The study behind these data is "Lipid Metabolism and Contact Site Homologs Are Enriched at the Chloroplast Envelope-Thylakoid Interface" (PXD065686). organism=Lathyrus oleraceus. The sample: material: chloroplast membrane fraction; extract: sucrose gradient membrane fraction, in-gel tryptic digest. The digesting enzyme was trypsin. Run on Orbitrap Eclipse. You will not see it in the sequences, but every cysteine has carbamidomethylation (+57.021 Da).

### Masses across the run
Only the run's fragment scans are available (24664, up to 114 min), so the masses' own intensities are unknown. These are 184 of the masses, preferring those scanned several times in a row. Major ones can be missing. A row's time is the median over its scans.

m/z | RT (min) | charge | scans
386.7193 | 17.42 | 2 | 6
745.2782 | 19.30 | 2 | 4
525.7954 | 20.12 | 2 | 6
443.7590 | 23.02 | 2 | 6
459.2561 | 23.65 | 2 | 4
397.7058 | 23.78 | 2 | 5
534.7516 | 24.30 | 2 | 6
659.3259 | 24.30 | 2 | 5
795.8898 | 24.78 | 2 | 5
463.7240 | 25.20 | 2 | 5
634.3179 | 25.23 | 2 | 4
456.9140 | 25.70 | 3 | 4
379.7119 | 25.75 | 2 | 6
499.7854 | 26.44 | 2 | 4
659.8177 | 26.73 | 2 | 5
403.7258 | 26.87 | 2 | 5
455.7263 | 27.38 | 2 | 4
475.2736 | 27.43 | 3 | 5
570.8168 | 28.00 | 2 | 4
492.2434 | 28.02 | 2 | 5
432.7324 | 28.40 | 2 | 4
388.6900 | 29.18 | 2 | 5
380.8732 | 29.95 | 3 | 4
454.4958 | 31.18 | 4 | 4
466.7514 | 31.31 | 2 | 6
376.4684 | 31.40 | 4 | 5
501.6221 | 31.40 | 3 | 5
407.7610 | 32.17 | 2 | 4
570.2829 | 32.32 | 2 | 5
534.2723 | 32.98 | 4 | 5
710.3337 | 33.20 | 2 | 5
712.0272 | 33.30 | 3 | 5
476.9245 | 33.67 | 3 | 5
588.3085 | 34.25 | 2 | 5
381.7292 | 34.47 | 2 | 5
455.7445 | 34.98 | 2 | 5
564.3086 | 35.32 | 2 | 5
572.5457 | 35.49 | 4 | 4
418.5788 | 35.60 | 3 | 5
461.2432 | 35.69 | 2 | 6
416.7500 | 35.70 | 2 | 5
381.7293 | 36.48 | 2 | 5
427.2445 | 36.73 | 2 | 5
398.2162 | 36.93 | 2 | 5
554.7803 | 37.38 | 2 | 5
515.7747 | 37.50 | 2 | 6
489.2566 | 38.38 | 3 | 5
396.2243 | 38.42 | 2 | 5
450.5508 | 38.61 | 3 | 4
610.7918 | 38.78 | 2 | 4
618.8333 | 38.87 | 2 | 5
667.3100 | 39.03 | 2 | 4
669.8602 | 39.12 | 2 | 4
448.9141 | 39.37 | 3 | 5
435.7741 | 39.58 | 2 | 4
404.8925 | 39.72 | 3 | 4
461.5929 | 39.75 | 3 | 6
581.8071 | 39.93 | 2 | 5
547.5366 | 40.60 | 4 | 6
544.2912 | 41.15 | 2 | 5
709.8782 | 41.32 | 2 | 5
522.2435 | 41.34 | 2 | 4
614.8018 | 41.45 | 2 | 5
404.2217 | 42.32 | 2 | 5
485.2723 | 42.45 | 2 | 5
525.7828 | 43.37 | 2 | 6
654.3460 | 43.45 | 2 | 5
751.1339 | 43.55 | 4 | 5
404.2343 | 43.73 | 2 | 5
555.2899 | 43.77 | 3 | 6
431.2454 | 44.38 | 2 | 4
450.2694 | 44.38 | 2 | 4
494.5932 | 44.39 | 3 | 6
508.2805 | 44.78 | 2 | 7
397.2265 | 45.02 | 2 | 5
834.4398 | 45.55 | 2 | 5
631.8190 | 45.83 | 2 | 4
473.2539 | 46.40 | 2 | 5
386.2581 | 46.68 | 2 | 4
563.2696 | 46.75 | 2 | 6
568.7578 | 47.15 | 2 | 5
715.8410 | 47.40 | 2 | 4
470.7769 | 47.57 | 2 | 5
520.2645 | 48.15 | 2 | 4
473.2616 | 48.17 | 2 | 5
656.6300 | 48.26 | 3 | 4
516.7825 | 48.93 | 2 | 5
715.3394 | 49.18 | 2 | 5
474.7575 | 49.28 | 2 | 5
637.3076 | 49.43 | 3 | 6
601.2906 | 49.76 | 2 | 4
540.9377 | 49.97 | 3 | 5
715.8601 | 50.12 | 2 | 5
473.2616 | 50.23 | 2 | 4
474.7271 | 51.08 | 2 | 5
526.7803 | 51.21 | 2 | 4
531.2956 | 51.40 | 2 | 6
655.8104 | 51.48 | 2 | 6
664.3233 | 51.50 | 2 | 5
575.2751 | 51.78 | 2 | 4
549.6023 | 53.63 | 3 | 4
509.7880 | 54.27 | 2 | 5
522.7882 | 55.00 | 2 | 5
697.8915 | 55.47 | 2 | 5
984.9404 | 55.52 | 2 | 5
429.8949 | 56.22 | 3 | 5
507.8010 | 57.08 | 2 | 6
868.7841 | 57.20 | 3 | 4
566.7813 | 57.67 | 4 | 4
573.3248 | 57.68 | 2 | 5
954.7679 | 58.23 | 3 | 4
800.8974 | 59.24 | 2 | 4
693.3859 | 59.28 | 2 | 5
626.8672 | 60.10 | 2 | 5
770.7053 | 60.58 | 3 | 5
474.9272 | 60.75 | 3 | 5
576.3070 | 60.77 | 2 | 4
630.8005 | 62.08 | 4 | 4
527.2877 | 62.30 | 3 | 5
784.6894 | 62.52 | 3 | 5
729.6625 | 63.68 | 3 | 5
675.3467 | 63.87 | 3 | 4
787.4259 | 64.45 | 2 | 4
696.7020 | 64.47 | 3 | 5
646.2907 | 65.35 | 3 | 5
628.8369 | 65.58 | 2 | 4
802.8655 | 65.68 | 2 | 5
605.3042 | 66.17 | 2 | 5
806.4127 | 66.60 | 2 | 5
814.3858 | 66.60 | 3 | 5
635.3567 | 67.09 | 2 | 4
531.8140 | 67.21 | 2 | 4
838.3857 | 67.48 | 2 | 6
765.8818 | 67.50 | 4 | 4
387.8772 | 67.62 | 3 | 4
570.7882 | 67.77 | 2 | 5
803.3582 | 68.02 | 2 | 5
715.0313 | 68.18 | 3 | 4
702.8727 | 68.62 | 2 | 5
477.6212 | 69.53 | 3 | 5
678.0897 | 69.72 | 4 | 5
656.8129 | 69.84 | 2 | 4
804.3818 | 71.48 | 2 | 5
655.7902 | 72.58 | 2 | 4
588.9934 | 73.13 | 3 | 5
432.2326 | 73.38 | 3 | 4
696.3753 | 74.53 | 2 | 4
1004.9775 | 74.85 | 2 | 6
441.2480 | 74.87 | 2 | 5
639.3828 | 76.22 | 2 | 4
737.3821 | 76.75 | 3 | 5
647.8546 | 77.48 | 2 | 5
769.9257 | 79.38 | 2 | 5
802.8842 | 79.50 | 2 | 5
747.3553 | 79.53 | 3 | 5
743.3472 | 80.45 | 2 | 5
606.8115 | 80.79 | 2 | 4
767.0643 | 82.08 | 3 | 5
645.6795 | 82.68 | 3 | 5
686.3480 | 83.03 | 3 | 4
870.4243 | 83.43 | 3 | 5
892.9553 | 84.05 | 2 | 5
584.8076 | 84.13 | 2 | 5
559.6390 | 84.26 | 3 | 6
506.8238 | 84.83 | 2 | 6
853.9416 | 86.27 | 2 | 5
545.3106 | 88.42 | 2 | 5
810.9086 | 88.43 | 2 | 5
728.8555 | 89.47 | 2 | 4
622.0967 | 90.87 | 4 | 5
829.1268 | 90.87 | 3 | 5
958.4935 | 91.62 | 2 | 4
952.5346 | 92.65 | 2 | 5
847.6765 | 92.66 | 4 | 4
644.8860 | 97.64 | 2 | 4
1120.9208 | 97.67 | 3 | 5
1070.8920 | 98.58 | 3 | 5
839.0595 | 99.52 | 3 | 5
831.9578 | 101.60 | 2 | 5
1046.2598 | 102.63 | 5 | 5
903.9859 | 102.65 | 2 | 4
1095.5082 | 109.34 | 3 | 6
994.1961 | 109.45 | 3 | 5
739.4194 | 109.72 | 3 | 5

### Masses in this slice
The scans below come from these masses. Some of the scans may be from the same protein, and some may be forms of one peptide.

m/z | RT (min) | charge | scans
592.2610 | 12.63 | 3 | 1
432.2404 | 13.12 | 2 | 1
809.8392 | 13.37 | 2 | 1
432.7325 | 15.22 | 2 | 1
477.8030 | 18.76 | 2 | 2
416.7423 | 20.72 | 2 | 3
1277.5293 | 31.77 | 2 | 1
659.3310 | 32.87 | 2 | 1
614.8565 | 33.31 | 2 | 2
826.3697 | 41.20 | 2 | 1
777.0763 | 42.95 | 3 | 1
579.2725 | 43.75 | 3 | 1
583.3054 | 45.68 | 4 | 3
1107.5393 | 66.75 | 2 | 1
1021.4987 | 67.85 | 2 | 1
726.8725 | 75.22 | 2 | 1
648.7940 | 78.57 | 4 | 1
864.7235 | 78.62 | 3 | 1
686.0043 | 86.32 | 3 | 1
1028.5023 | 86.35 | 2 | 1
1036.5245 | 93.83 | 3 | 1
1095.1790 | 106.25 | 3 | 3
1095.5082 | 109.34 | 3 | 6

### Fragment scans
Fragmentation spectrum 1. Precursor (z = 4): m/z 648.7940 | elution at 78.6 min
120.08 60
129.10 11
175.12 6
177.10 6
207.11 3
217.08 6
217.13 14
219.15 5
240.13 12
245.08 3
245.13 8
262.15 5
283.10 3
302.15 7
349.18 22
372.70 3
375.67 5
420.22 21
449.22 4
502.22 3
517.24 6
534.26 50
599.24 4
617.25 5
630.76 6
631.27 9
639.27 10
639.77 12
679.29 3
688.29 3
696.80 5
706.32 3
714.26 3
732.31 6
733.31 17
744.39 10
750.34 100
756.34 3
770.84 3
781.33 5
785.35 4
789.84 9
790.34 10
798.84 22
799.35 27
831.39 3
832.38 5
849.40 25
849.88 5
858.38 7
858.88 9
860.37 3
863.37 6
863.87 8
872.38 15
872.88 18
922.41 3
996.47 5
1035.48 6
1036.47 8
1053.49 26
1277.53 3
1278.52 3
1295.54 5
Candidates, best first:
  EKDEDDKSSFNPFGFVTDNASSR (99%)
Protein: AB hydrolase-1 domain-containing protein (KIW84_077015, A0A9D4VZR7)
Peaks accounted for:
y7 750.34
immonium F 120.08
y5 534.26
b14 2+ isotope 799.35
y10 1053.49
y8 849.40
b14 2+ 798.84
y3 349.18
y4 420.22
b15 2+ isotope 872.88
y7-NH3 733.31
b15 2+ 872.38
internal PF-CO 217.13
b2-H2O 240.13
b11-NH3 2+ 639.77
b11-H2O 2+ 639.27
b14-NH3 2+ 790.34
b14-H2O 2+ 789.84
y16-NH3 2+ isotope 858.88
internal PF 245.13
b15-NH3 2+ 863.87
y10-NH3 1036.47
y16-NH3 2+ 858.38
internal PFG 302.15
y5-NH3 517.24
internal TD 217.08
y1 175.12
b15-H2O 2+ 863.37
y10-H2O 1035.48
b11 1295.54
b12 2+ 696.80
y9 996.47
y2 262.15
y8-NH3 832.38
y7 2+ 375.67
internal PFGF 449.22
b5-H2O 599.24
b11-NH3 1278.52
internal DE 245.08
y8-H2O 831.39
b6-H2O 714.26
b7 860.37
b12-NH3 2+ 688.29
b11-H2O 1277.53

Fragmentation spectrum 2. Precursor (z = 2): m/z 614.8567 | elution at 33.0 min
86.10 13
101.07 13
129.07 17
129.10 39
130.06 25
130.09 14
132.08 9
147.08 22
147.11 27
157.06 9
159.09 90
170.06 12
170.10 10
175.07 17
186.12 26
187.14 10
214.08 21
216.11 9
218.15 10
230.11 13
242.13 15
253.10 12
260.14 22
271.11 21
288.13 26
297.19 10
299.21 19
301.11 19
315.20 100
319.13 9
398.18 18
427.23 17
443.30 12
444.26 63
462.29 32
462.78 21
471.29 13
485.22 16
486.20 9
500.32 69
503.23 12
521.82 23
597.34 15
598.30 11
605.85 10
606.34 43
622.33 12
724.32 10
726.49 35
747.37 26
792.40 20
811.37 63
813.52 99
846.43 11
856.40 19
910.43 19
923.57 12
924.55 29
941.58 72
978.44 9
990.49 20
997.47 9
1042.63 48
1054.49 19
Candidates, best first:
  WTQSLLGKPAK (99%)
Protein: Uncharacterized protein (KIW84_053031, A0A9D5AG35)
Peaks accounted for:
y3 315.20
y8 813.52
immonium W 159.09
y9 941.58
y5 500.32
y10 1042.63
precursor-NH3 2+ 606.34
y1-H2O 129.10
y7 726.49
y9-H2O 2+ 462.29
y9-NH3 924.55
y1 147.11
b2 288.13
internal GK 186.12
y10 2+ 521.82
a2 260.14
y9-NH3 2+ 462.78
internal LGK 299.21
b3-H2O 398.18
b4-H2O 485.22
y1-NH3 130.09
y9 2+ 471.29
immonium Q 101.07
internal TQ 230.11
immonium L/I 86.10
y9-H2O 923.57
b4 503.23
y4 443.30
b5-H2O 598.30
y3-H2O 297.19
precursor-H2O 2+ 605.85
y2 218.15
b4-NH3 486.20

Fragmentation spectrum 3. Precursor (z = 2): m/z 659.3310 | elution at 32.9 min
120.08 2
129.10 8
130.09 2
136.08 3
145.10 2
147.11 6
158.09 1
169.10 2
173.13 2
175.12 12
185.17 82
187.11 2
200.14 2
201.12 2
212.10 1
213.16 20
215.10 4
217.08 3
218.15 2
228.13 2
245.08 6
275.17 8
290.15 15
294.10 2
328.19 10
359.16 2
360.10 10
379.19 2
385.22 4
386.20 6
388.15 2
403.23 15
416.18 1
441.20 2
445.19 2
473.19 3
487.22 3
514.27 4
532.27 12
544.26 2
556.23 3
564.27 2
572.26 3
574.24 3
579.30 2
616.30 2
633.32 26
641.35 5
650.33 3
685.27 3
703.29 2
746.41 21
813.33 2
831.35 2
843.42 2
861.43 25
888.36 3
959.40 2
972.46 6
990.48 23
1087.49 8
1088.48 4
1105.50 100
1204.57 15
Candidates, best first:
  IVDEDLTEQGAK (99%)
Protein: NADPH--cytochrome P450 reductase (KIW84_051601, A0A9D4WPI3)
Peaks accounted for:
y10 1105.50
a2 185.17
y6 633.32
y8 861.43
y9 990.48
y7 746.41
b2 213.16
y11 1204.57
y4 403.23
y5 532.27
internal DED 360.10
b3 328.19
y3 275.17
y1-H2O 129.10
y10-H2O 1087.49
y4-NH3 386.20
internal DE 245.08
y9-H2O 972.46
y1 147.11
y5-H2O 514.27
y10-NH3 1088.48
internal VD 215.10
y4-H2O 385.22
internal DE-CO 217.08
internal DEDL 473.19
b5 572.26
precursor-H2O 2+ 650.33
y1-NH3 130.09
y2-NH3 201.12
y6-NH3 616.30
internal VD-CO 187.11
y8-H2O 843.42
y2-H2O 200.14
y2 218.15
a5 544.26
internal TEQG 416.18

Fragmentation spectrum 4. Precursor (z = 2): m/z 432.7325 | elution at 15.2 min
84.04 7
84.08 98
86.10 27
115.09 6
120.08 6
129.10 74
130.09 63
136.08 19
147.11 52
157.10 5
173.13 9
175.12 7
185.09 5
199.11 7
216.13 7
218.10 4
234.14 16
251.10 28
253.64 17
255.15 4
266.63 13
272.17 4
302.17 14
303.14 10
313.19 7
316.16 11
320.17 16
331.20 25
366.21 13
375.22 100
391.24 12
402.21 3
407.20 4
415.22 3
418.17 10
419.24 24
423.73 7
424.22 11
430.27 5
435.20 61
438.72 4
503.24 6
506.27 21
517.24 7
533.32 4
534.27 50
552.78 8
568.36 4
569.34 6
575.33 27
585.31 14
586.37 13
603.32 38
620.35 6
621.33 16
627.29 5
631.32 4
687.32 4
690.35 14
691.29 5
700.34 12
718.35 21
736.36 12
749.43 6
Candidates, best first:
  N(deam)YRVPSK (99%)
Protein: Uncharacterized protein (KIW84_053031, A0A9D5AG35)
Peaks accounted for:
y6 2+ 375.22
immonium K-NH3 84.08
y1-H2O 129.10
y1-NH3 130.09
b3 435.20
y1 147.11
b4 534.27
a5 603.32
a2 251.10
y3 331.20
internal YRV 419.24
b6 718.35
a4 506.27
immonium Y 136.08
y2 234.14
internal YR 320.17
a6 690.35
y6-H2O 2+ 366.21
y5 586.37
b6-H2O 700.34
b5 2+ 316.16
precursor-NH3 2+ 424.22
b3-NH3 418.17
y2-H2O 216.13
y3-H2O 313.19
b4-NH3 517.24
precursor-H2O 2+ 423.73
y6 749.43
y5-NH3 569.34
y4 430.27
internal PS 185.09
internal PS-CO 157.10
b5 631.32
y5-H2O 568.36
a3 407.20

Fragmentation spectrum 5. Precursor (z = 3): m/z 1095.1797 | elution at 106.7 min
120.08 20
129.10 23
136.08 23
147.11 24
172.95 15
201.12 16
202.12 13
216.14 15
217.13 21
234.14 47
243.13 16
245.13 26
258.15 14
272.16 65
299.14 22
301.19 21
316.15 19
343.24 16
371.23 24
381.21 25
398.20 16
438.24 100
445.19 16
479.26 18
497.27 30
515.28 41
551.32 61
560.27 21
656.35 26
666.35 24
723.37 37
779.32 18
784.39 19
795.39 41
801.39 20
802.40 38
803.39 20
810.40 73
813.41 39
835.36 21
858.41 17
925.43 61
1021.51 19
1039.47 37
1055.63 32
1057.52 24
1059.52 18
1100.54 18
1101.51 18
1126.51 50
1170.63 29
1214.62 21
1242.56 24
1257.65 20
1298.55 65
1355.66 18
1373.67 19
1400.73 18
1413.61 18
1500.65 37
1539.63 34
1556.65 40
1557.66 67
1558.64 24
Candidates, best first:
  TGLVGSPSNPFLSDLEIGSNGDSNDSGDLGFSK (99%)
Protein: Uncharacterized protein (KIW84_053031, A0A9D5AG35)
Peaks accounted for:
y4 438.24
y8 810.40
y16 isotope 1557.66
y13 1298.55
b3 272.16
y5 551.32
y9 925.43
y11 1126.51
y2 234.14
b9-H2O 795.39
b6 515.28
y16 1556.65
b9 813.41
y7 723.37
y10 1039.47
y16-NH3 1539.63
b6-H2O 497.27
b12 1170.63
internal PF 245.13
internal PSNPFL 656.35
y3 381.21
y1 147.11
b4 371.23
y6 666.35
b11 1057.52
y1-H2O 129.10
internal PSN 299.14
internal PF-CO 217.13
internal PFLSD 560.27
y17 2+ 835.36
immonium F 120.08
b13 1257.65
internal LSD 316.15
b14-NH3 1355.66
internal LS 201.12
internal LE 243.13
a4 343.24
internal SDLE 445.19
y2-H2O 216.14
internal IGS 258.15

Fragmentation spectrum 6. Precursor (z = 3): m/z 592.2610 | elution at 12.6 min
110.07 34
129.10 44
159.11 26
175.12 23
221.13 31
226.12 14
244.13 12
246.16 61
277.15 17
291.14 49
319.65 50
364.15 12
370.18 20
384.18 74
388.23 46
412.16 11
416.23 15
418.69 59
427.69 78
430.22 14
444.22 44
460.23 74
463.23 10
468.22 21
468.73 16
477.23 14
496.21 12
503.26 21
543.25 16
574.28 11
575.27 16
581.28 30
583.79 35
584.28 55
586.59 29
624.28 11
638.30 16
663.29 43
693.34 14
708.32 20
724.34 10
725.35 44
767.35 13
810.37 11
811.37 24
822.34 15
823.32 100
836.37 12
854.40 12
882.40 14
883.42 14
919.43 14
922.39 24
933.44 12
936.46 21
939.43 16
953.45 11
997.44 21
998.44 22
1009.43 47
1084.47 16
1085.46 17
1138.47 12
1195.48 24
Candidates, best first:
  RESAHGESVCCNNVR (99%)
Protein: Uncharacterized protein (KIW84_053031, A0A9D5AG35)
Peaks accounted for:
b8 2+ 427.69
b7 2+ 384.18
b8-H2O 2+ 418.69
b6 2+ 319.65
b5 2+ 291.14
y3 388.23
b4 444.22
immonium H 110.07
b5 581.28
precursor-NH3 3+ 586.59
y1 175.12
b9-H2O 2+ 468.22
b6 638.30
a4 416.23
y6 822.34
b7 767.35
y8-NH3 2+ 496.21
b8-H2O 836.37
b9 953.45

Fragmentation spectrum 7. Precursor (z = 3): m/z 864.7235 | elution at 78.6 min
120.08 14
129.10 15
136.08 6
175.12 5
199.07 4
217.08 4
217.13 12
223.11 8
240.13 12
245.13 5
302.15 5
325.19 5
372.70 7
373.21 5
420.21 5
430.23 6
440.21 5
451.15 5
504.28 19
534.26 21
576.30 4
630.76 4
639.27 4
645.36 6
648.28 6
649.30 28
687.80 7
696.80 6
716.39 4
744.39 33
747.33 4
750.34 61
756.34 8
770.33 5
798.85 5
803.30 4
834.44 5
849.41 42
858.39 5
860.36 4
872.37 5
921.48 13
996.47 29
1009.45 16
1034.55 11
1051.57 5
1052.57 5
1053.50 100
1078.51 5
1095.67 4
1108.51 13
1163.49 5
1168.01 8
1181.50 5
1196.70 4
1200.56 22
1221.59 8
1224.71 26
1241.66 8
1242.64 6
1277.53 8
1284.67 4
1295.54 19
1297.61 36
Same neutral mass as scan 1, at another charge and at about the same time. Shared peaks include that scan's b14 2+, b15 2+, y1, y5, y7, y8, y9 and y10.
Candidates, best first:
  EKDEDDKSSFNPFGFVTDNASSR (99%)
Protein: AB hydrolase-1 domain-containing protein (KIW84_077015, A0A9D4VZR7)
Peaks accounted for:
y10 1053.50
y7 750.34
y8 849.41
y12 1297.61
y9 996.47
y11 1200.56
y5 534.26
b11 1295.54
immonium F 120.08
b2-H2O 240.13
internal PF-CO 217.13
y21 2+ 1168.01
b11-H2O 1277.53
b12-H2O 2+ 687.80
b12 2+ 696.80
internal PFG 302.15
internal PF 245.13
b15 2+ 872.37
b10 1181.50
b14 2+ 798.85
b10-H2O 1163.49
b13 2+ 770.33
y1 175.12
y16-NH3 2+ 858.39
b11-H2O 2+ 639.27
internal TD-H2O 199.07
b7 860.36
internal TD 217.08

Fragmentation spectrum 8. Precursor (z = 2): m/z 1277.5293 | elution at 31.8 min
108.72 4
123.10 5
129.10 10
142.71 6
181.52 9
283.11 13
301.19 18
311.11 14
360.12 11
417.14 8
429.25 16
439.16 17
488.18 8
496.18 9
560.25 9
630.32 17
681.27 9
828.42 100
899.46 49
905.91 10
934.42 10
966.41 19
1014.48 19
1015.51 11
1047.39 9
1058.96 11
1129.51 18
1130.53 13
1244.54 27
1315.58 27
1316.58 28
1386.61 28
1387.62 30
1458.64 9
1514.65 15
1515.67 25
Candidates, best first:
  M(ox)YQGGAGPDM(ox)GAAADDDAPTGGSGAGPK (99%)
Protein: Mediator of RNA polymerase II transcription subunit 37c (KIW84_031831, A0A9D4XWD6)
Peaks accounted for:
y10 828.42
y11 899.46
y16 isotope 1387.62
y15 isotope 1316.58
y16 1386.61
y15 1315.58
y14 1244.54
y12 1014.48
y13 1129.51
y3 301.19
y8 630.32
b3 439.16
y5 429.25
y18 1514.65
b2 311.11
a2 283.11
internal PDM(ox) 360.12
y1-H2O 129.10
b6-CH4SO 560.25
b7 681.27
b4 496.18
internal GPDM(ox) 417.14

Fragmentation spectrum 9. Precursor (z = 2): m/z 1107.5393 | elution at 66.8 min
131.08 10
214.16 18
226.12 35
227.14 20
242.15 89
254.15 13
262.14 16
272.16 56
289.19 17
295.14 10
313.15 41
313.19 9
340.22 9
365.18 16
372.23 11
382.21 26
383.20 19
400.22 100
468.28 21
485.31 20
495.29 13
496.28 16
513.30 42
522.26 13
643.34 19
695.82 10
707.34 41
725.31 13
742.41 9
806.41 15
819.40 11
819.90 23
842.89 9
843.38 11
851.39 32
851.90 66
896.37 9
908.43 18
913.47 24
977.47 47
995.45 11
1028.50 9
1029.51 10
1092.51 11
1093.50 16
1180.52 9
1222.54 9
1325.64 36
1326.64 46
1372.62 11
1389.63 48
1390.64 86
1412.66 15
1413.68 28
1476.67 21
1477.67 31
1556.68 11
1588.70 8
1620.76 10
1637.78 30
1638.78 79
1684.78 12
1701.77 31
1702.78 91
Candidates, best first:
  SAIQLPQSPAEDGNVGQM(ox)IDK (99%)
Protein: AB hydrolase-1 domain-containing protein (KIW84_077015, A0A9D4VZR7)
Peaks accounted for:
b4 400.22
internal IQ 242.15
y16 2+ isotope 851.90
b3 272.16
y13 1389.63
y9 977.47
y13-CH4SO isotope 1326.64
b5 513.30
y6 707.34
internal PQS 313.15
y13-CH4SO 1325.64
internal PQ 226.12
y16 2+ 851.39
y14 isotope 1477.67
y16 1701.77
y16-CH4SO 1637.78
b4-H2O 382.21
y9-CH4SO 913.47
y14 1476.67
a5 485.31
y6-CH4SO 643.34
b4-NH3 383.20
internal IQ-CO 214.16
y2 262.14
y14-CH4SO 1412.66
y7 806.41
b3-H2O 254.15
b5-H2O 495.29
y4 522.26
y10 1092.51
a4 372.23
y16-CH4SO 2+ 819.40
internal PQS-H2O 295.14
a2 131.08
internal AIQ 313.19
y7-CH4SO 742.41
y19 2+ 1028.50

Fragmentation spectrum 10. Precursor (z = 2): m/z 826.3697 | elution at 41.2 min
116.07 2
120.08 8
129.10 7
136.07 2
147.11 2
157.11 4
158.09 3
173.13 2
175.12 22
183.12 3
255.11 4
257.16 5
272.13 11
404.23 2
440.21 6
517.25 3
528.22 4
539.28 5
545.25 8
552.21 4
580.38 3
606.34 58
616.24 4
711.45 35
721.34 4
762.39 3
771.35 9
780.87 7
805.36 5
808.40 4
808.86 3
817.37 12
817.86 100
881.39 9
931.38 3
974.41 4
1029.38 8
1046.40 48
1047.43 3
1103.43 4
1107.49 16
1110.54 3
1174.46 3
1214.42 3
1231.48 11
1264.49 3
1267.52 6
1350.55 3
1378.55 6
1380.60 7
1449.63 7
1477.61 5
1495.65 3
Candidates, best first:
  RDICPECDGAGFVR (99%)
Protein: Uncharacterized protein (KIW84_034425, A0A9D5B563)
Peaks accounted for:
precursor-NH3 2+ 817.86
y6 606.34
b8 1046.40
y1 175.12
y10 1107.49
precursor-H2O 2+ 817.37
b2 272.13
b11 1231.48
y8 881.39
b6 771.35
immonium F 120.08
b8-NH3 1029.38
b4 545.25
y12 1380.60
a13 1449.63
y11 1267.52
b12 1378.55
b13 1477.61
y2-NH3 257.16
b9 2+ 552.21
b2-NH3 255.11
b4-NH3 528.22
b11 2+ 616.24
y1-H2O 157.11
b9 1103.43
b10 1174.46
a12 1350.55
y13 1495.65
y1-NH3 158.09
b7 931.38
a4 517.25
y3-NH3 404.23

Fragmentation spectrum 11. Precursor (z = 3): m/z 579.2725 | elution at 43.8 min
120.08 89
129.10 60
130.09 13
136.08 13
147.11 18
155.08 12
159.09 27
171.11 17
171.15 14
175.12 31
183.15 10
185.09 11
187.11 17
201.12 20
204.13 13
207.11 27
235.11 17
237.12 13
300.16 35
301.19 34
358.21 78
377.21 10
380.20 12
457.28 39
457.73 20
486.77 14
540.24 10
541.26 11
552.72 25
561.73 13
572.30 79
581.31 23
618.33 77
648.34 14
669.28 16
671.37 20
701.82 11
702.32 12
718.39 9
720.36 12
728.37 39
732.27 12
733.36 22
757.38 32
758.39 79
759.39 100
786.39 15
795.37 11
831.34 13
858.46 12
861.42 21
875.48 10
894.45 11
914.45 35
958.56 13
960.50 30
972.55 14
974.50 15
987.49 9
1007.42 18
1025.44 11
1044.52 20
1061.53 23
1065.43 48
Candidates, best first:
  FSVKEEDDDVDVGPGK (99%)
Protein: NADPH--cytochrome P450 reductase (KIW84_051601, A0A9D4WPI3)
Peaks accounted for:
immonium F 120.08
y6 572.30
y4 358.21
y1-H2O 129.10
b9 1065.43
y5 457.28
y3 301.19
a2 207.11
y7 671.37
y1 147.11
b2 235.11
y2-NH3 187.11
y8 786.39
y2 204.13
y1-NH3 130.09
y13 2+ isotope 702.32
b6 720.36
y13 2+ 701.82

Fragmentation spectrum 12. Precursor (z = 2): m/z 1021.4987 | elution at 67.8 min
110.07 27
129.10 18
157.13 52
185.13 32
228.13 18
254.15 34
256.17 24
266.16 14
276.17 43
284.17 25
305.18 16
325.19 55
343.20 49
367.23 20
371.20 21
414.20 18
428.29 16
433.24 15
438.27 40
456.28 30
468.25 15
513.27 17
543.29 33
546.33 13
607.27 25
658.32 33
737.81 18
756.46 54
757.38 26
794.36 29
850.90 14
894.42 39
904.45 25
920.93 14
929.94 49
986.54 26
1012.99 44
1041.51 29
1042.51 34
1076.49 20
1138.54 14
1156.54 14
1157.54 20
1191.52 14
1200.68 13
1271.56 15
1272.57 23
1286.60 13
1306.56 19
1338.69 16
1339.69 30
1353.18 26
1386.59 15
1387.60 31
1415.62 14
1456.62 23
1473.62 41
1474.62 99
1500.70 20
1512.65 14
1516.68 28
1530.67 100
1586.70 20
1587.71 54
Candidates, best first:
  AIASLLSDDDHFVDATSHK (99%)
Protein: Uncharacterized protein (KIW84_053031, A0A9D5AG35)
Peaks accounted for:
b4-H2O 325.19
a2 157.13
b4 343.20
precursor-NH3 2+ 1012.99
y13 1473.62
b5-H2O 438.27
y9 isotope 1042.51
y6 658.32
y5 543.29
b2 185.13
b5 456.28
y9 1041.51
immonium H 110.07
y7 757.38
y2 284.17
y8 904.45
b3 256.17
y11 isotope 1272.57
y3 371.20
y14 1586.70
y1-H2O 129.10
a5 428.29
y11 1271.56
y12 1386.59
b11 1138.54
y17-NH3 2+ 920.93
y10 1156.54
y2-H2O 266.16

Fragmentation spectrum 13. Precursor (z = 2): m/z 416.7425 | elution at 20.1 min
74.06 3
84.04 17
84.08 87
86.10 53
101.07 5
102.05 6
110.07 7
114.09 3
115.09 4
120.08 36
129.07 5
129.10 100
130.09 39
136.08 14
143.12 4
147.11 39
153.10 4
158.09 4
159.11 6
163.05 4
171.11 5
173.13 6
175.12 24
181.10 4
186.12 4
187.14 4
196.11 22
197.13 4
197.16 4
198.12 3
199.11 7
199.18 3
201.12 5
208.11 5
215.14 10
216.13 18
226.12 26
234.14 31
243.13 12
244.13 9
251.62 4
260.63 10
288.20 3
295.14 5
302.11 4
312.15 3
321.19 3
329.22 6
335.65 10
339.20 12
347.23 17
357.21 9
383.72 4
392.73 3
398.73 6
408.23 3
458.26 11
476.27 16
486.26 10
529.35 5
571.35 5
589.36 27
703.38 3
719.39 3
Candidates, best first:
  KDIESLK (80%)
  KVEELSK (5%)
Another sequence also explains some of the peaks.
Protein: DUF7745 domain-containing protein (KIW84_012992, A0A9D5BJ62), if the peptide is right
Peaks accounted for, taking the likeliest candidate:
y1-H2O 129.10
immonium K-NH3 84.08
immonium L/I 86.10
y1-NH3 130.09
y1 147.11
y5 589.36
b2-H2O 226.12
a2 216.13
immonium E-H2O 84.04
y3 347.23
y4 476.27
b3-H2O 339.20
y4-H2O 458.26
b4 486.26
b3 357.21
b2 244.13
immonium E 102.05
a3 329.22
y5-H2O 571.35
precursor-NH3 2+ 408.23

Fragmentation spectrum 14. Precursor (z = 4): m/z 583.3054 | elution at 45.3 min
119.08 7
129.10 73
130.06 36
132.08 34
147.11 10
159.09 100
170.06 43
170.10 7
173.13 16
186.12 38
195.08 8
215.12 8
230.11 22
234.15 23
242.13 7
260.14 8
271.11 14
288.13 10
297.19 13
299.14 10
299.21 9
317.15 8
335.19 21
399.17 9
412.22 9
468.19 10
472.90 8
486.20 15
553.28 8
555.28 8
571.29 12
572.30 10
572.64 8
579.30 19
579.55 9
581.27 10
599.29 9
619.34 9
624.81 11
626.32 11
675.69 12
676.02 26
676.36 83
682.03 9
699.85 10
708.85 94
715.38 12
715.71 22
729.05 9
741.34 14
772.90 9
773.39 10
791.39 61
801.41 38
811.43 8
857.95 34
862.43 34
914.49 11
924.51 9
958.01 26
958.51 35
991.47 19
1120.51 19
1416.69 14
Against scan 2, this peptide measures about 1101.49 Da heavier. Shared peaks include scan 2's b2 and y1. Shifted by that mass: that scan's y3 to 1416.69 (y14 here).
Candidates, best first:
  WTQSLLGKPAKEEAN(deam)GGNLTSK (99%)
Protein: Uncharacterized protein (KIW84_053031, A0A9D5AG35)
Peaks accounted for:
immonium W 159.09
y14 2+ 708.85
y7 676.36
y1-H2O 129.10
y8 791.39
internal GK 186.12
y16 2+ 801.41
y19 2+ isotope 958.51
y9 862.43
y17 2+ 857.95
y19 2+ 958.01
y2 234.15
internal TQ 230.11
y21 3+ isotope 715.71
y3 335.19
y11 1120.51
y10 991.47
b4-NH3 486.20
y14 1416.69
internal KPA 297.19
y21 3+ 715.38
b16 3+ 571.29
internal PAKEEA 626.32
y12 2+ 624.81
y15 2+ isotope 773.39
y17 3+ 572.30
y14-H2O 2+ 699.85
internal TQS-H2O 299.14
b2 288.13
y1 147.11
b3-NH3 399.17
internal LGK 299.21
y6 619.34
b5-NH3 599.29
y15 2+ 772.90
y14 3+ 472.90
internal PAKEE 555.28
a2 260.14
internal TQS 317.15

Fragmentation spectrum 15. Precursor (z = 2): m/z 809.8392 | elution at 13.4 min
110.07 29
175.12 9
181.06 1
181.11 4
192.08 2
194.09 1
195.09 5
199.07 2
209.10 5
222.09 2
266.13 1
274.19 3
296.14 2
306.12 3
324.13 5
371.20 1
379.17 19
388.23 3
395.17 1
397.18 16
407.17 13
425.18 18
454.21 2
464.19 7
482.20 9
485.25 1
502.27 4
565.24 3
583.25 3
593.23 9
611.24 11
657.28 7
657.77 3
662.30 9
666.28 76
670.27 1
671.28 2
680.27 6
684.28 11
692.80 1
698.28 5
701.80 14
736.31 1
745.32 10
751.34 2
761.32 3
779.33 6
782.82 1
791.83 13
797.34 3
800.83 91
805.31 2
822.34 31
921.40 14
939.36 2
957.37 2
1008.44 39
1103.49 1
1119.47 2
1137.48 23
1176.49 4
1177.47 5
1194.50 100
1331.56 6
Compared with scan 6, the neutral mass is about 156.10 Da lighter. The peaks in common include that scan's y1, y3 and y6. Shifted by that mass: that scan's b5 to 425.18 (b4 here), b6 to 482.20 (b5 here), b7 to 611.24 (b6 here), b9 to 797.34 (b8 here).
Candidates, best first:
  ESAHGESVCCNNVR (99%)
Protein: Uncharacterized protein (KIW84_053031, A0A9D5AG35)
Peaks accounted for:
y10 1194.50
precursor-H2O 2+ 800.83
y11 2+ 666.28
y8 1008.44
y6 822.34
immonium H 110.07
y9 1137.48
b4 425.18
a4 397.18
y7 921.40
y12 2+ 701.80
b4-H2O 407.17
b6 611.24
y13 2+ 745.32
b5 482.20
y1 175.12
b6-H2O 593.23
y5 662.30
y11-H2O 2+ 657.28
b5-H2O 464.19
b8-H2O 779.33
b7-H2O 680.27
y11 1331.56
internal AH 209.10
internal HG 195.09
internal HGE 324.13
y10-NH3 1177.47
b7 698.28
y4 502.27
internal AH-CO 181.11
y10-H2O 1176.49
b8 797.34
y11-NH3 2+ 657.77
a6 583.25
y2 274.19
internal HGE-H2O 306.12
y3 388.23
a5 454.21
b2-H2O 199.07
y6-NH3 805.31
internal SAH 296.14
b9 957.37
y9-H2O 1119.47
b9-H2O 939.36
y3-NH3 371.20
y13-H2O 2+ 736.31
y4-NH3 485.25
y12-H2O 2+ 692.80
internal AHGE 395.17
internal AHG 266.13

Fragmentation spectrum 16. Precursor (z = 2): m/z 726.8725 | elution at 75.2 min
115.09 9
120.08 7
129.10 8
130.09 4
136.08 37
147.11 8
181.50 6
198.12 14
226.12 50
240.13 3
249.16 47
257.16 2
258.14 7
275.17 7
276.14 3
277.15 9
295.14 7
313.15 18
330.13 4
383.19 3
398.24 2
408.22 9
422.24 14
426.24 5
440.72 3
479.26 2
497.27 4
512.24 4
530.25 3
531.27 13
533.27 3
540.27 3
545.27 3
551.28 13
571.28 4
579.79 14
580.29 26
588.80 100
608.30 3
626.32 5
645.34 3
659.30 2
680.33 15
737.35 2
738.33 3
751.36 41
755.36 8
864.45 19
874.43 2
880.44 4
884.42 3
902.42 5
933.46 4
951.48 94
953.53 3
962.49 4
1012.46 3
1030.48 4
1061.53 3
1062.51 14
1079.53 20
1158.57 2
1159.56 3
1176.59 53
Candidates, best first:
  YLPQSIAEEFQK (99%)
Protein: AB hydrolase-1 domain-containing protein (KIW84_077015, A0A9D4VZR7)
Peaks accounted for:
y10 2+ 588.80
y8 951.48
y10 1176.59
internal PQ 226.12
a2 249.16
y6 751.36
immonium Y 136.08
y10-NH3 2+ 580.29
y9 1079.53
y7 864.45
internal PQS 313.15
y5 680.33
internal PQ-CO 198.12
y3 422.24
y10-H2O 2+ 579.79
y9-NH3 1062.51
y4 551.28
y9-H2O 2+ 531.27
b2 277.15
y1 147.11
y1-H2O 129.10
immonium F 120.08
y2 275.17
internal PQS-H2O 295.14
y2-NH3 258.14
internal LPQS 426.24
internal PQSIAE 626.32
internal PQSIA 497.27
y1-NH3 130.09
y8-H2O 933.46
internal AEE 330.13
internal FQ 276.14
y9 2+ 540.27
y9-H2O 1061.53
y11 2+ 645.34
y4-H2O 533.27
y10-NH3 1159.56
y10-H2O 1158.57
y2-H2O 257.16

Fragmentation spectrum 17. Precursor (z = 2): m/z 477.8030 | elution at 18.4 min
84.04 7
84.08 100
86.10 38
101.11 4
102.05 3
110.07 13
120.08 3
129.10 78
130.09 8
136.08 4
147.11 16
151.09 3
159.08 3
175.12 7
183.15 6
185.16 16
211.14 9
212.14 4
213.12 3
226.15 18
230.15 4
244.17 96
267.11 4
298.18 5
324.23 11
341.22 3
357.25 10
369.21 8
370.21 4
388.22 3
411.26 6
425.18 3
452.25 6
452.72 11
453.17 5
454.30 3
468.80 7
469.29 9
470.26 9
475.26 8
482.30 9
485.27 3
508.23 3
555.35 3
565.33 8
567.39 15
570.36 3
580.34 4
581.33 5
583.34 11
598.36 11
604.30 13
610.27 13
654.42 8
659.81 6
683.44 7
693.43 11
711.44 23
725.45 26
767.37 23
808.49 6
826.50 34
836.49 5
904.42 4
Candidates, best first:
  KTASPLLPK (99%)
Protein: ATP-dependent Clp protease proteolytic subunit (KIW84_033205, A0A9D5AZM9)
Peaks accounted for:
immonium K-NH3 84.08
y2 244.17
y1-H2O 129.10
immonium L/I 86.10
y8 826.50
y7 725.45
b7 711.44
y2-H2O 226.15
y1 147.11
y5 567.39
internal PLL 324.23
b7-H2O 693.43
b6 598.36
y3 357.25
precursor-NH3 2+ 469.29
internal PL 211.14
internal ASPL 369.21
y1-NH3 130.09
y6 654.42
a7 683.44
precursor-H2O 2+ 468.80
internal SPLL 411.26
internal PL-CO 183.15
b8 808.49
b6-NH3 581.33
internal SPL 298.18
b2 230.15
b6-H2O 580.34
a1 101.11
b2-H2O 212.14
b4-H2O 370.21
internal AS 159.08
a6 570.36
b4 388.22
b2-NH3 213.12
b5 485.27

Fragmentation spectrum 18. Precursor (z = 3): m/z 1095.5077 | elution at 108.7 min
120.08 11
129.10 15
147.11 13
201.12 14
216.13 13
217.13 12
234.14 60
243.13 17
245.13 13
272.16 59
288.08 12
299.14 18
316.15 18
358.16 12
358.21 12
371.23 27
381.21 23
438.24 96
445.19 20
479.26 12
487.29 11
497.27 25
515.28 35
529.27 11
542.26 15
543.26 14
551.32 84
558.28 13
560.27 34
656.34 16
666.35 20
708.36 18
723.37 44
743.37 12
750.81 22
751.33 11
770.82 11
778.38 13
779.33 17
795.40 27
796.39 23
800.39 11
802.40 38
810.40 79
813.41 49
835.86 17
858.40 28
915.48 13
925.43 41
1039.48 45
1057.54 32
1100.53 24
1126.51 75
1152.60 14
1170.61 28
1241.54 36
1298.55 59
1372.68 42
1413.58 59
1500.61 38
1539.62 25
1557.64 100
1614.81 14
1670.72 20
Against scan 5, the neutral mass is about 0.98 Da heavier. Shared peaks include that scan's y5, y6, y7, y8, y9, y10, y11 and y13. Shifted by that mass, divided by the ion's charge: scan 5's y16 to 1557.64, y17 2+ to 835.86.
Candidates, best first:
  TGLVGSPSNPFLSDLEIGSN(deam)GDSNDSGDLGFSK (99%)
Protein: Uncharacterized protein (KIW84_053031, A0A9D5AG35)
Peaks accounted for:
y16 1557.64
y4 438.24
y5 551.32
y8 810.40
y11 1126.51
y2 234.14
y13 1298.55
y14 1413.58
b3 272.16
b9 813.41
y10 1039.48
y7 723.37
b14 1372.68
y9 925.43
y15 1500.61
y12 1241.54
b6 515.28
internal PFLSD 560.27
b11 1057.54
b12 1170.61
b9-H2O 795.40
b4 371.23
b6-H2O 497.27
y16-H2O 1539.62
y3 381.21
b9-NH3 796.39
y15 2+ 750.81
y6 666.35
internal SDLE 445.19
y17 1670.72
internal PSN 299.14
internal LSD 316.15
internal LE 243.13
y16 2+ 779.33
y17 2+ 835.86
internal PSNPFL 656.34
y1-H2O 129.10
internal LS 201.12
internal PSNPF 543.26
b12-H2O 1152.60
b16 1614.81
internal PF 245.13
y2-H2O 216.13
y1 147.11
internal PFL 358.21
internal N(deam)GD 288.08
internal PF-CO 217.13
internal DLE 358.16
immonium F 120.08
a6 487.29
y16-NH3 2+ 770.82

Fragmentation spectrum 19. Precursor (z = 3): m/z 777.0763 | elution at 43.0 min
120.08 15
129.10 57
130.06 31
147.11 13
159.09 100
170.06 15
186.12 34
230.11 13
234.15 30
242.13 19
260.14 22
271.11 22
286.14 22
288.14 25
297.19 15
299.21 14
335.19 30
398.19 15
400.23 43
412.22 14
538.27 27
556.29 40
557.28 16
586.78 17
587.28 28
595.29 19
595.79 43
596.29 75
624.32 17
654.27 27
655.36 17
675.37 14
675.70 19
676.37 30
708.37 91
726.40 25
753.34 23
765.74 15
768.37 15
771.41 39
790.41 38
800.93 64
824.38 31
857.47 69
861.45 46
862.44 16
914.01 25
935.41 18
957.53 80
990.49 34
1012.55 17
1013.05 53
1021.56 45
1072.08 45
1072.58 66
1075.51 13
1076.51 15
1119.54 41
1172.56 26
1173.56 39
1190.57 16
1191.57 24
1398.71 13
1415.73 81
Relative to scan 14, this peptide measures about 0.99 Da lighter. Shared peaks include that scan's b2, y1, y2, y3 and y7. Moved by the same mass, divided by the ion's charge: scan 14's y8 to 790.41, y9 to 861.45, y10 to 990.49, y11 to 1119.54, y12 2+ to 624.32.
Candidates, best first:
  WTQSLLGKPAKEEANGGNLTSK (99%)
Protein: Uncharacterized protein (KIW84_053031, A0A9D5AG35)
Peaks accounted for:
immonium W 159.09
y14 2+ 708.37
y14 1415.73
y19 2+ 957.53
y17 2+ 857.47
y21 2+ isotope 1072.58
y16 2+ 800.93
y1-H2O 129.10
y20-NH3 2+ 1013.05
y9 861.45
y20 2+ 1021.56
y21 2+ 1072.08
y11 1119.54
precursor-NH3 3+ 771.41
y8 790.41
internal GK 186.12
y10 990.49
y7 676.37
y3 335.19
y2 234.15
b2 288.14
y18 2+ 914.01
a2 260.14
y20-H2O 2+ 1012.55
y12 2+ 624.32
b3-H2O 398.19
internal KPA 297.19
internal LGK 299.21
y14-NH3 1398.71
y1 147.11
internal TQ 230.11

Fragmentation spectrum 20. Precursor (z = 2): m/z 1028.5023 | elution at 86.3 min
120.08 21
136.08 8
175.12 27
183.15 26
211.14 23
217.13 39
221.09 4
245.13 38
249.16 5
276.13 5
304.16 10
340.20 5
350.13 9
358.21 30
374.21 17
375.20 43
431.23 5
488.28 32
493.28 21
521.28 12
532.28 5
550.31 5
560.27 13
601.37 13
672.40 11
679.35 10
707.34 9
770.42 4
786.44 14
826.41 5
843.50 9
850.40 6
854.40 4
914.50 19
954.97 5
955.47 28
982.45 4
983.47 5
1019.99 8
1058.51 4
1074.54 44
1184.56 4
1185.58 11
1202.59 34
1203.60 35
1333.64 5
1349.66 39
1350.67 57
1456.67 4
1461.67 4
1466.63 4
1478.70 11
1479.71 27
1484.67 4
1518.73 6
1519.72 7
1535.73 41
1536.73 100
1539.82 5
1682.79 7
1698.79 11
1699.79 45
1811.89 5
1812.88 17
Candidates, best first:
  FPLYGEFQCQNAIIAER (99%)
Protein: AB hydrolase-1 domain-containing protein (KIW84_077015, A0A9D4VZR7)
Peaks accounted for:
y11 isotope 1350.67
y9 1074.54
y3 375.20
y13 1535.73
a2 217.13
y11 1349.66
b2 245.13
y10 isotope 1203.60
y10 1202.59
y4 488.28
b3 358.21
y1 175.12
internal PL-CO 183.15
internal PL 211.14
immonium F 120.08
a4 493.28
y8 914.50
internal PLY 374.21
y7 786.44
y5 601.37
internal PLYGE 560.27
b4 521.28
y14 1698.79
y12 1478.70
y6 672.40
y10-NH3 1185.58
y2 304.16
a6 679.35
b6 707.34
internal YGE 350.13
immonium Y 136.08
precursor-NH3 2+ 1019.99
internal PLYG 431.23
y15 1811.89
a7 826.41
b3-H2O 340.20
internal FQ 276.13
y16 2+ 954.97
b7 854.40
internal YG 221.09
y12-NH3 1461.67

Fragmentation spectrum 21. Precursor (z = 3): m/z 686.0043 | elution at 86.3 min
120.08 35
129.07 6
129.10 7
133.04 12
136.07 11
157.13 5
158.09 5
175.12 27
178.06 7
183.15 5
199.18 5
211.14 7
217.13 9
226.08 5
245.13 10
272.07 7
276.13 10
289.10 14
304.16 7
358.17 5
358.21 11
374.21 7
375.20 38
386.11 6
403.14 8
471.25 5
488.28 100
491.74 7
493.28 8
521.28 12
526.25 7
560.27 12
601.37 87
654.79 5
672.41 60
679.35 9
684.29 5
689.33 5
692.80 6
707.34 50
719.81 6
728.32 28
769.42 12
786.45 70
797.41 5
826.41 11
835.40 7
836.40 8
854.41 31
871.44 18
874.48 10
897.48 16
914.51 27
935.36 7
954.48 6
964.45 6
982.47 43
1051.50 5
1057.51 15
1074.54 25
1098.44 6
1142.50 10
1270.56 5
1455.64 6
Same neutral mass as scan 20, in a different charge state and at about the same time. Recurring here: that scan's y2, y3, y4, y5, y6, y7, y8 and y9.
Candidates, best first:
  FPLYGEFQCQNAIIAER (95%)
Protein: AB hydrolase-1 domain-containing protein (KIW84_077015, A0A9D4VZR7)
Peaks accounted for:
y4 488.28
y5 601.37
y7 786.45
y6 672.41
b6 707.34
b8 982.47
y3 375.20
immonium F 120.08
b7 854.41
y1 175.12
y8 914.51
y9 1074.54
y8-NH3 897.48
y9-NH3 1057.51
internal QC 289.10
immonium C(cam) 133.04
internal PLYGE 560.27
y7-NH3 769.42
b4 521.28
immonium Y 136.07
a7 826.41
b3 358.21
b2 245.13
b9 1142.50
internal FQ 276.13
a6 679.35
a2 217.13
a4 493.28
b7-H2O 836.40
internal CQN 403.14
y2 304.16
internal PLY 374.21
internal PL 211.14
a8 954.48
b12 1455.64
b8-H2O 964.45
internal PL-CO 183.15
y3-NH3 358.17
y1-NH3 158.09
b6-H2O 689.33
y4-NH3 471.25
b10 1270.56

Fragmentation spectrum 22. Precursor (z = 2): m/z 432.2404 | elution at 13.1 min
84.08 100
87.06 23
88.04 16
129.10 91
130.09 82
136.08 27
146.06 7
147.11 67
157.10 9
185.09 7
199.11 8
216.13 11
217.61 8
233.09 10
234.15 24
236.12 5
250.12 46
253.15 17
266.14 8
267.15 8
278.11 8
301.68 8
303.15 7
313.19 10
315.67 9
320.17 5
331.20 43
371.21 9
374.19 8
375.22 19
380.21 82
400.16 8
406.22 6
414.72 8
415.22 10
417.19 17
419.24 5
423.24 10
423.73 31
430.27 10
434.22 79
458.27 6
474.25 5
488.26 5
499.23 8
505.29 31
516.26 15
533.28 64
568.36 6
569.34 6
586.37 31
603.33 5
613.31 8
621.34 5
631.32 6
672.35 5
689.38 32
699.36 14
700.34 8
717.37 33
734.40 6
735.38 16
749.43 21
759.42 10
Against scan 4, the neutral mass is about 0.98 Da lighter. The peaks in common include scan 4's y1, y2, y3, y4, y5, y6 and y6 2+. Moved by the same mass, divided by the ion's charge: that scan's b3 to 434.22, b4 to 533.28, b5 2+ to 315.67, b6 to 717.37.
Candidates, best first:
  NYRVPSK (99%)
Protein: Uncharacterized protein (KIW84_053031, A0A9D5AG35)
Peaks accounted for:
immonium K-NH3 84.08
y1-H2O 129.10
y1-NH3 130.09
b3 434.22
y1 147.11
b4 533.28
a2 250.12
y3 331.20
b6 717.37
a6 689.38
a4 505.29
precursor-NH3 2+ 423.73
y5 586.37
immonium Y 136.08
y2 234.15
a1 87.06
y6 749.43
y6 2+ 375.22
b3-NH3 417.19
b4-NH3 516.26
b6-H2O 699.36
y2-H2O 216.13
precursor-H2O 2+ 423.24
y3-H2O 313.19
y4 430.27
b5 2+ 315.67
internal PS-CO 157.10
b2 278.11
b5-NH3 613.31
b4 2+ 267.15
b6-NH3 700.34
internal PS 185.09
a3 406.22
y5-NH3 569.34
y5-H2O 568.36
internal YR 320.17
internal YRV 419.24

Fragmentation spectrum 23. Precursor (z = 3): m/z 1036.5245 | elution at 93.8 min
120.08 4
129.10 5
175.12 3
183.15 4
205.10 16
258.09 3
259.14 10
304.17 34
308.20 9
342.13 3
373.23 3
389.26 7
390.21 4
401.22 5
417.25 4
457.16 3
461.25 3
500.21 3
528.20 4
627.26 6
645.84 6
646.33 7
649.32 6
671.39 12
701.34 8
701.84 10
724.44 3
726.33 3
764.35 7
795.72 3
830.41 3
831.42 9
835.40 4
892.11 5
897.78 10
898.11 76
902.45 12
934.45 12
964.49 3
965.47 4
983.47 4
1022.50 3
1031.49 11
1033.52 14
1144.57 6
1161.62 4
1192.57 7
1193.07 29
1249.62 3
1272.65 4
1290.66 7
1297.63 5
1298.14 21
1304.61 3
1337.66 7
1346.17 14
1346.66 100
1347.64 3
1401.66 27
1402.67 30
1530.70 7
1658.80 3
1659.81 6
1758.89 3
Candidates, best first:
  FGVLPPLPEDDAVVKEPCLEACPIASQR (99%)
Protein: Beta-carotene isomerase D27-like C-terminal domain-containing protein (KIW84_064394, A0A9D4WCL2)
Peaks accounted for:
b3 304.17
y12 isotope 1402.67
y12 1401.66
b2 205.10
y24 2+ 1346.17
y8 902.45
y6 671.39
y9 1031.49
y12 2+ isotope 701.84
y7 831.42
internal LPP 308.20
y12 2+ 701.34
y21 2+ 1192.57
y13 1530.70
a4 389.26
internal PPLPED 649.32
y10 1144.57
internal PEDDAV 627.26
y14 isotope 1659.81
y23 2+ 1297.63
b4 417.25
y3 390.21
immonium F 120.08
internal PEDDA 528.20
y11 1304.61
y1 175.12
y14 1658.80
y4 461.25
internal PED 342.13
b7 724.44
internal PEDD 457.16
y17 2+ 964.49

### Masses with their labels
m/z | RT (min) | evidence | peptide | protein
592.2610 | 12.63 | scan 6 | RESAHGESVCCNNVR | Uncharacterized protein (A0A9D5AG35)
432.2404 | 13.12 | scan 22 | NYRVPSK | Uncharacterized protein (A0A9D5AG35)
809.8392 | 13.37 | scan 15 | ESAHGESVCCNNVR | Uncharacterized protein (A0A9D5AG35)
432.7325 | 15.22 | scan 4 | N(deam)YRVPSK | Uncharacterized protein (A0A9D5AG35)
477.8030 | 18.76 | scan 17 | KTASPLLPK | ATP-dependent Clp protease proteolytic subunit (A0A9D5AZM9)
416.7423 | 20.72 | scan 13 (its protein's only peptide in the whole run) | KDIESLK (uncertain) | DUF7745 domain-containing protein (A0A9D5BJ62), if the peptide is right (rests on one peptide)
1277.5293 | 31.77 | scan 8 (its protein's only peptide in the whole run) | M(ox)YQGGAGPDM(ox)GAAADDDAPTGGSGAGPK | Mediator of RNA polymerase II transcription subunit 37c (A0A9D4XWD6) (rests on one peptide)
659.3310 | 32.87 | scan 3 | IVDEDLTEQGAK | NADPH--cytochrome P450 reductase (A0A9D4WPI3)
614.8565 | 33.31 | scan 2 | WTQSLLGKPAK | Uncharacterized protein (A0A9D5AG35)
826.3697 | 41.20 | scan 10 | RDICPECDGAGFVR | Uncharacterized protein (A0A9D5B563)
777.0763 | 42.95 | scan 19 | WTQSLLGKPAKEEANGGNLTSK | Uncharacterized protein (A0A9D5AG35)
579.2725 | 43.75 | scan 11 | FSVKEEDDDVDVGPGK | NADPH--cytochrome P450 reductase (A0A9D4WPI3)
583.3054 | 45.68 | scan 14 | WTQSLLGKPAKEEAN(deam)GGNLTSK | Uncharacterized protein (A0A9D5AG35)
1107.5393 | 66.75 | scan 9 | SAIQLPQSPAEDGNVGQM(ox)IDK | AB hydrolase-1 domain-containing protein (A0A9D4VZR7)
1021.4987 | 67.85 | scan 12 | AIASLLSDDDHFVDATSHK | Uncharacterized protein (A0A9D5AG35)
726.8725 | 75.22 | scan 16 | YLPQSIAEEFQK | AB hydrolase-1 domain-containing protein (A0A9D4VZR7)
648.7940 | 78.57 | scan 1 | EKDEDDKSSFNPFGFVTDNASSR | AB hydrolase-1 domain-containing protein (A0A9D4VZR7)
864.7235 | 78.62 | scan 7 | EKDEDDKSSFNPFGFVTDNASSR | AB hydrolase-1 domain-containing protein (A0A9D4VZR7)
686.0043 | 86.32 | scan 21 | FPLYGEFQCQNAIIAER | AB hydrolase-1 domain-containing protein (A0A9D4VZR7)
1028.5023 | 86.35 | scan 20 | FPLYGEFQCQNAIIAER | AB hydrolase-1 domain-containing protein (A0A9D4VZR7)
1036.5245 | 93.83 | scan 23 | FGVLPPLPEDDAVVKEPCLEACPIASQR | Beta-carotene isomerase D27-like C-terminal domain-containing protein (A0A9D4WCL2)
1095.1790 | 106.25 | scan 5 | TGLVGSPSNPFLSDLEIGSNGDSNDSGDLGFSK | Uncharacterized protein (A0A9D5AG35)
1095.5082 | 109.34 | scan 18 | TGLVGSPSNPFLSDLEIGSN(deam)GDSNDSGDLGFSK | Uncharacterized protein (A0A9D5AG35)

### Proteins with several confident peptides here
- Scans 1, 7, 9, 16, 20 and 21: 4 peptides of AB hydrolase-1 domain-containing protein (KIW84_077015, A0A9D4VZR7). These scans cover residues 49-92, 246-262 and 333-344 of its 378 residues.
- Scans 2, 4, 5, 6, 12, 14, 15, 18, 19 and 22: 7 peptides of Uncharacterized protein (KIW84_053031, A0A9D5AG35). These scans cover residues 83-137, 149-155, 164-182 and 188-202 of its 246 residues.
- Scans 3 and 11: 2 peptides of NADPH--cytochrome P450 reductase (KIW84_051601, A0A9D4WPI3). These scans cover residues 65-80 and 197-208 of its 692 residues.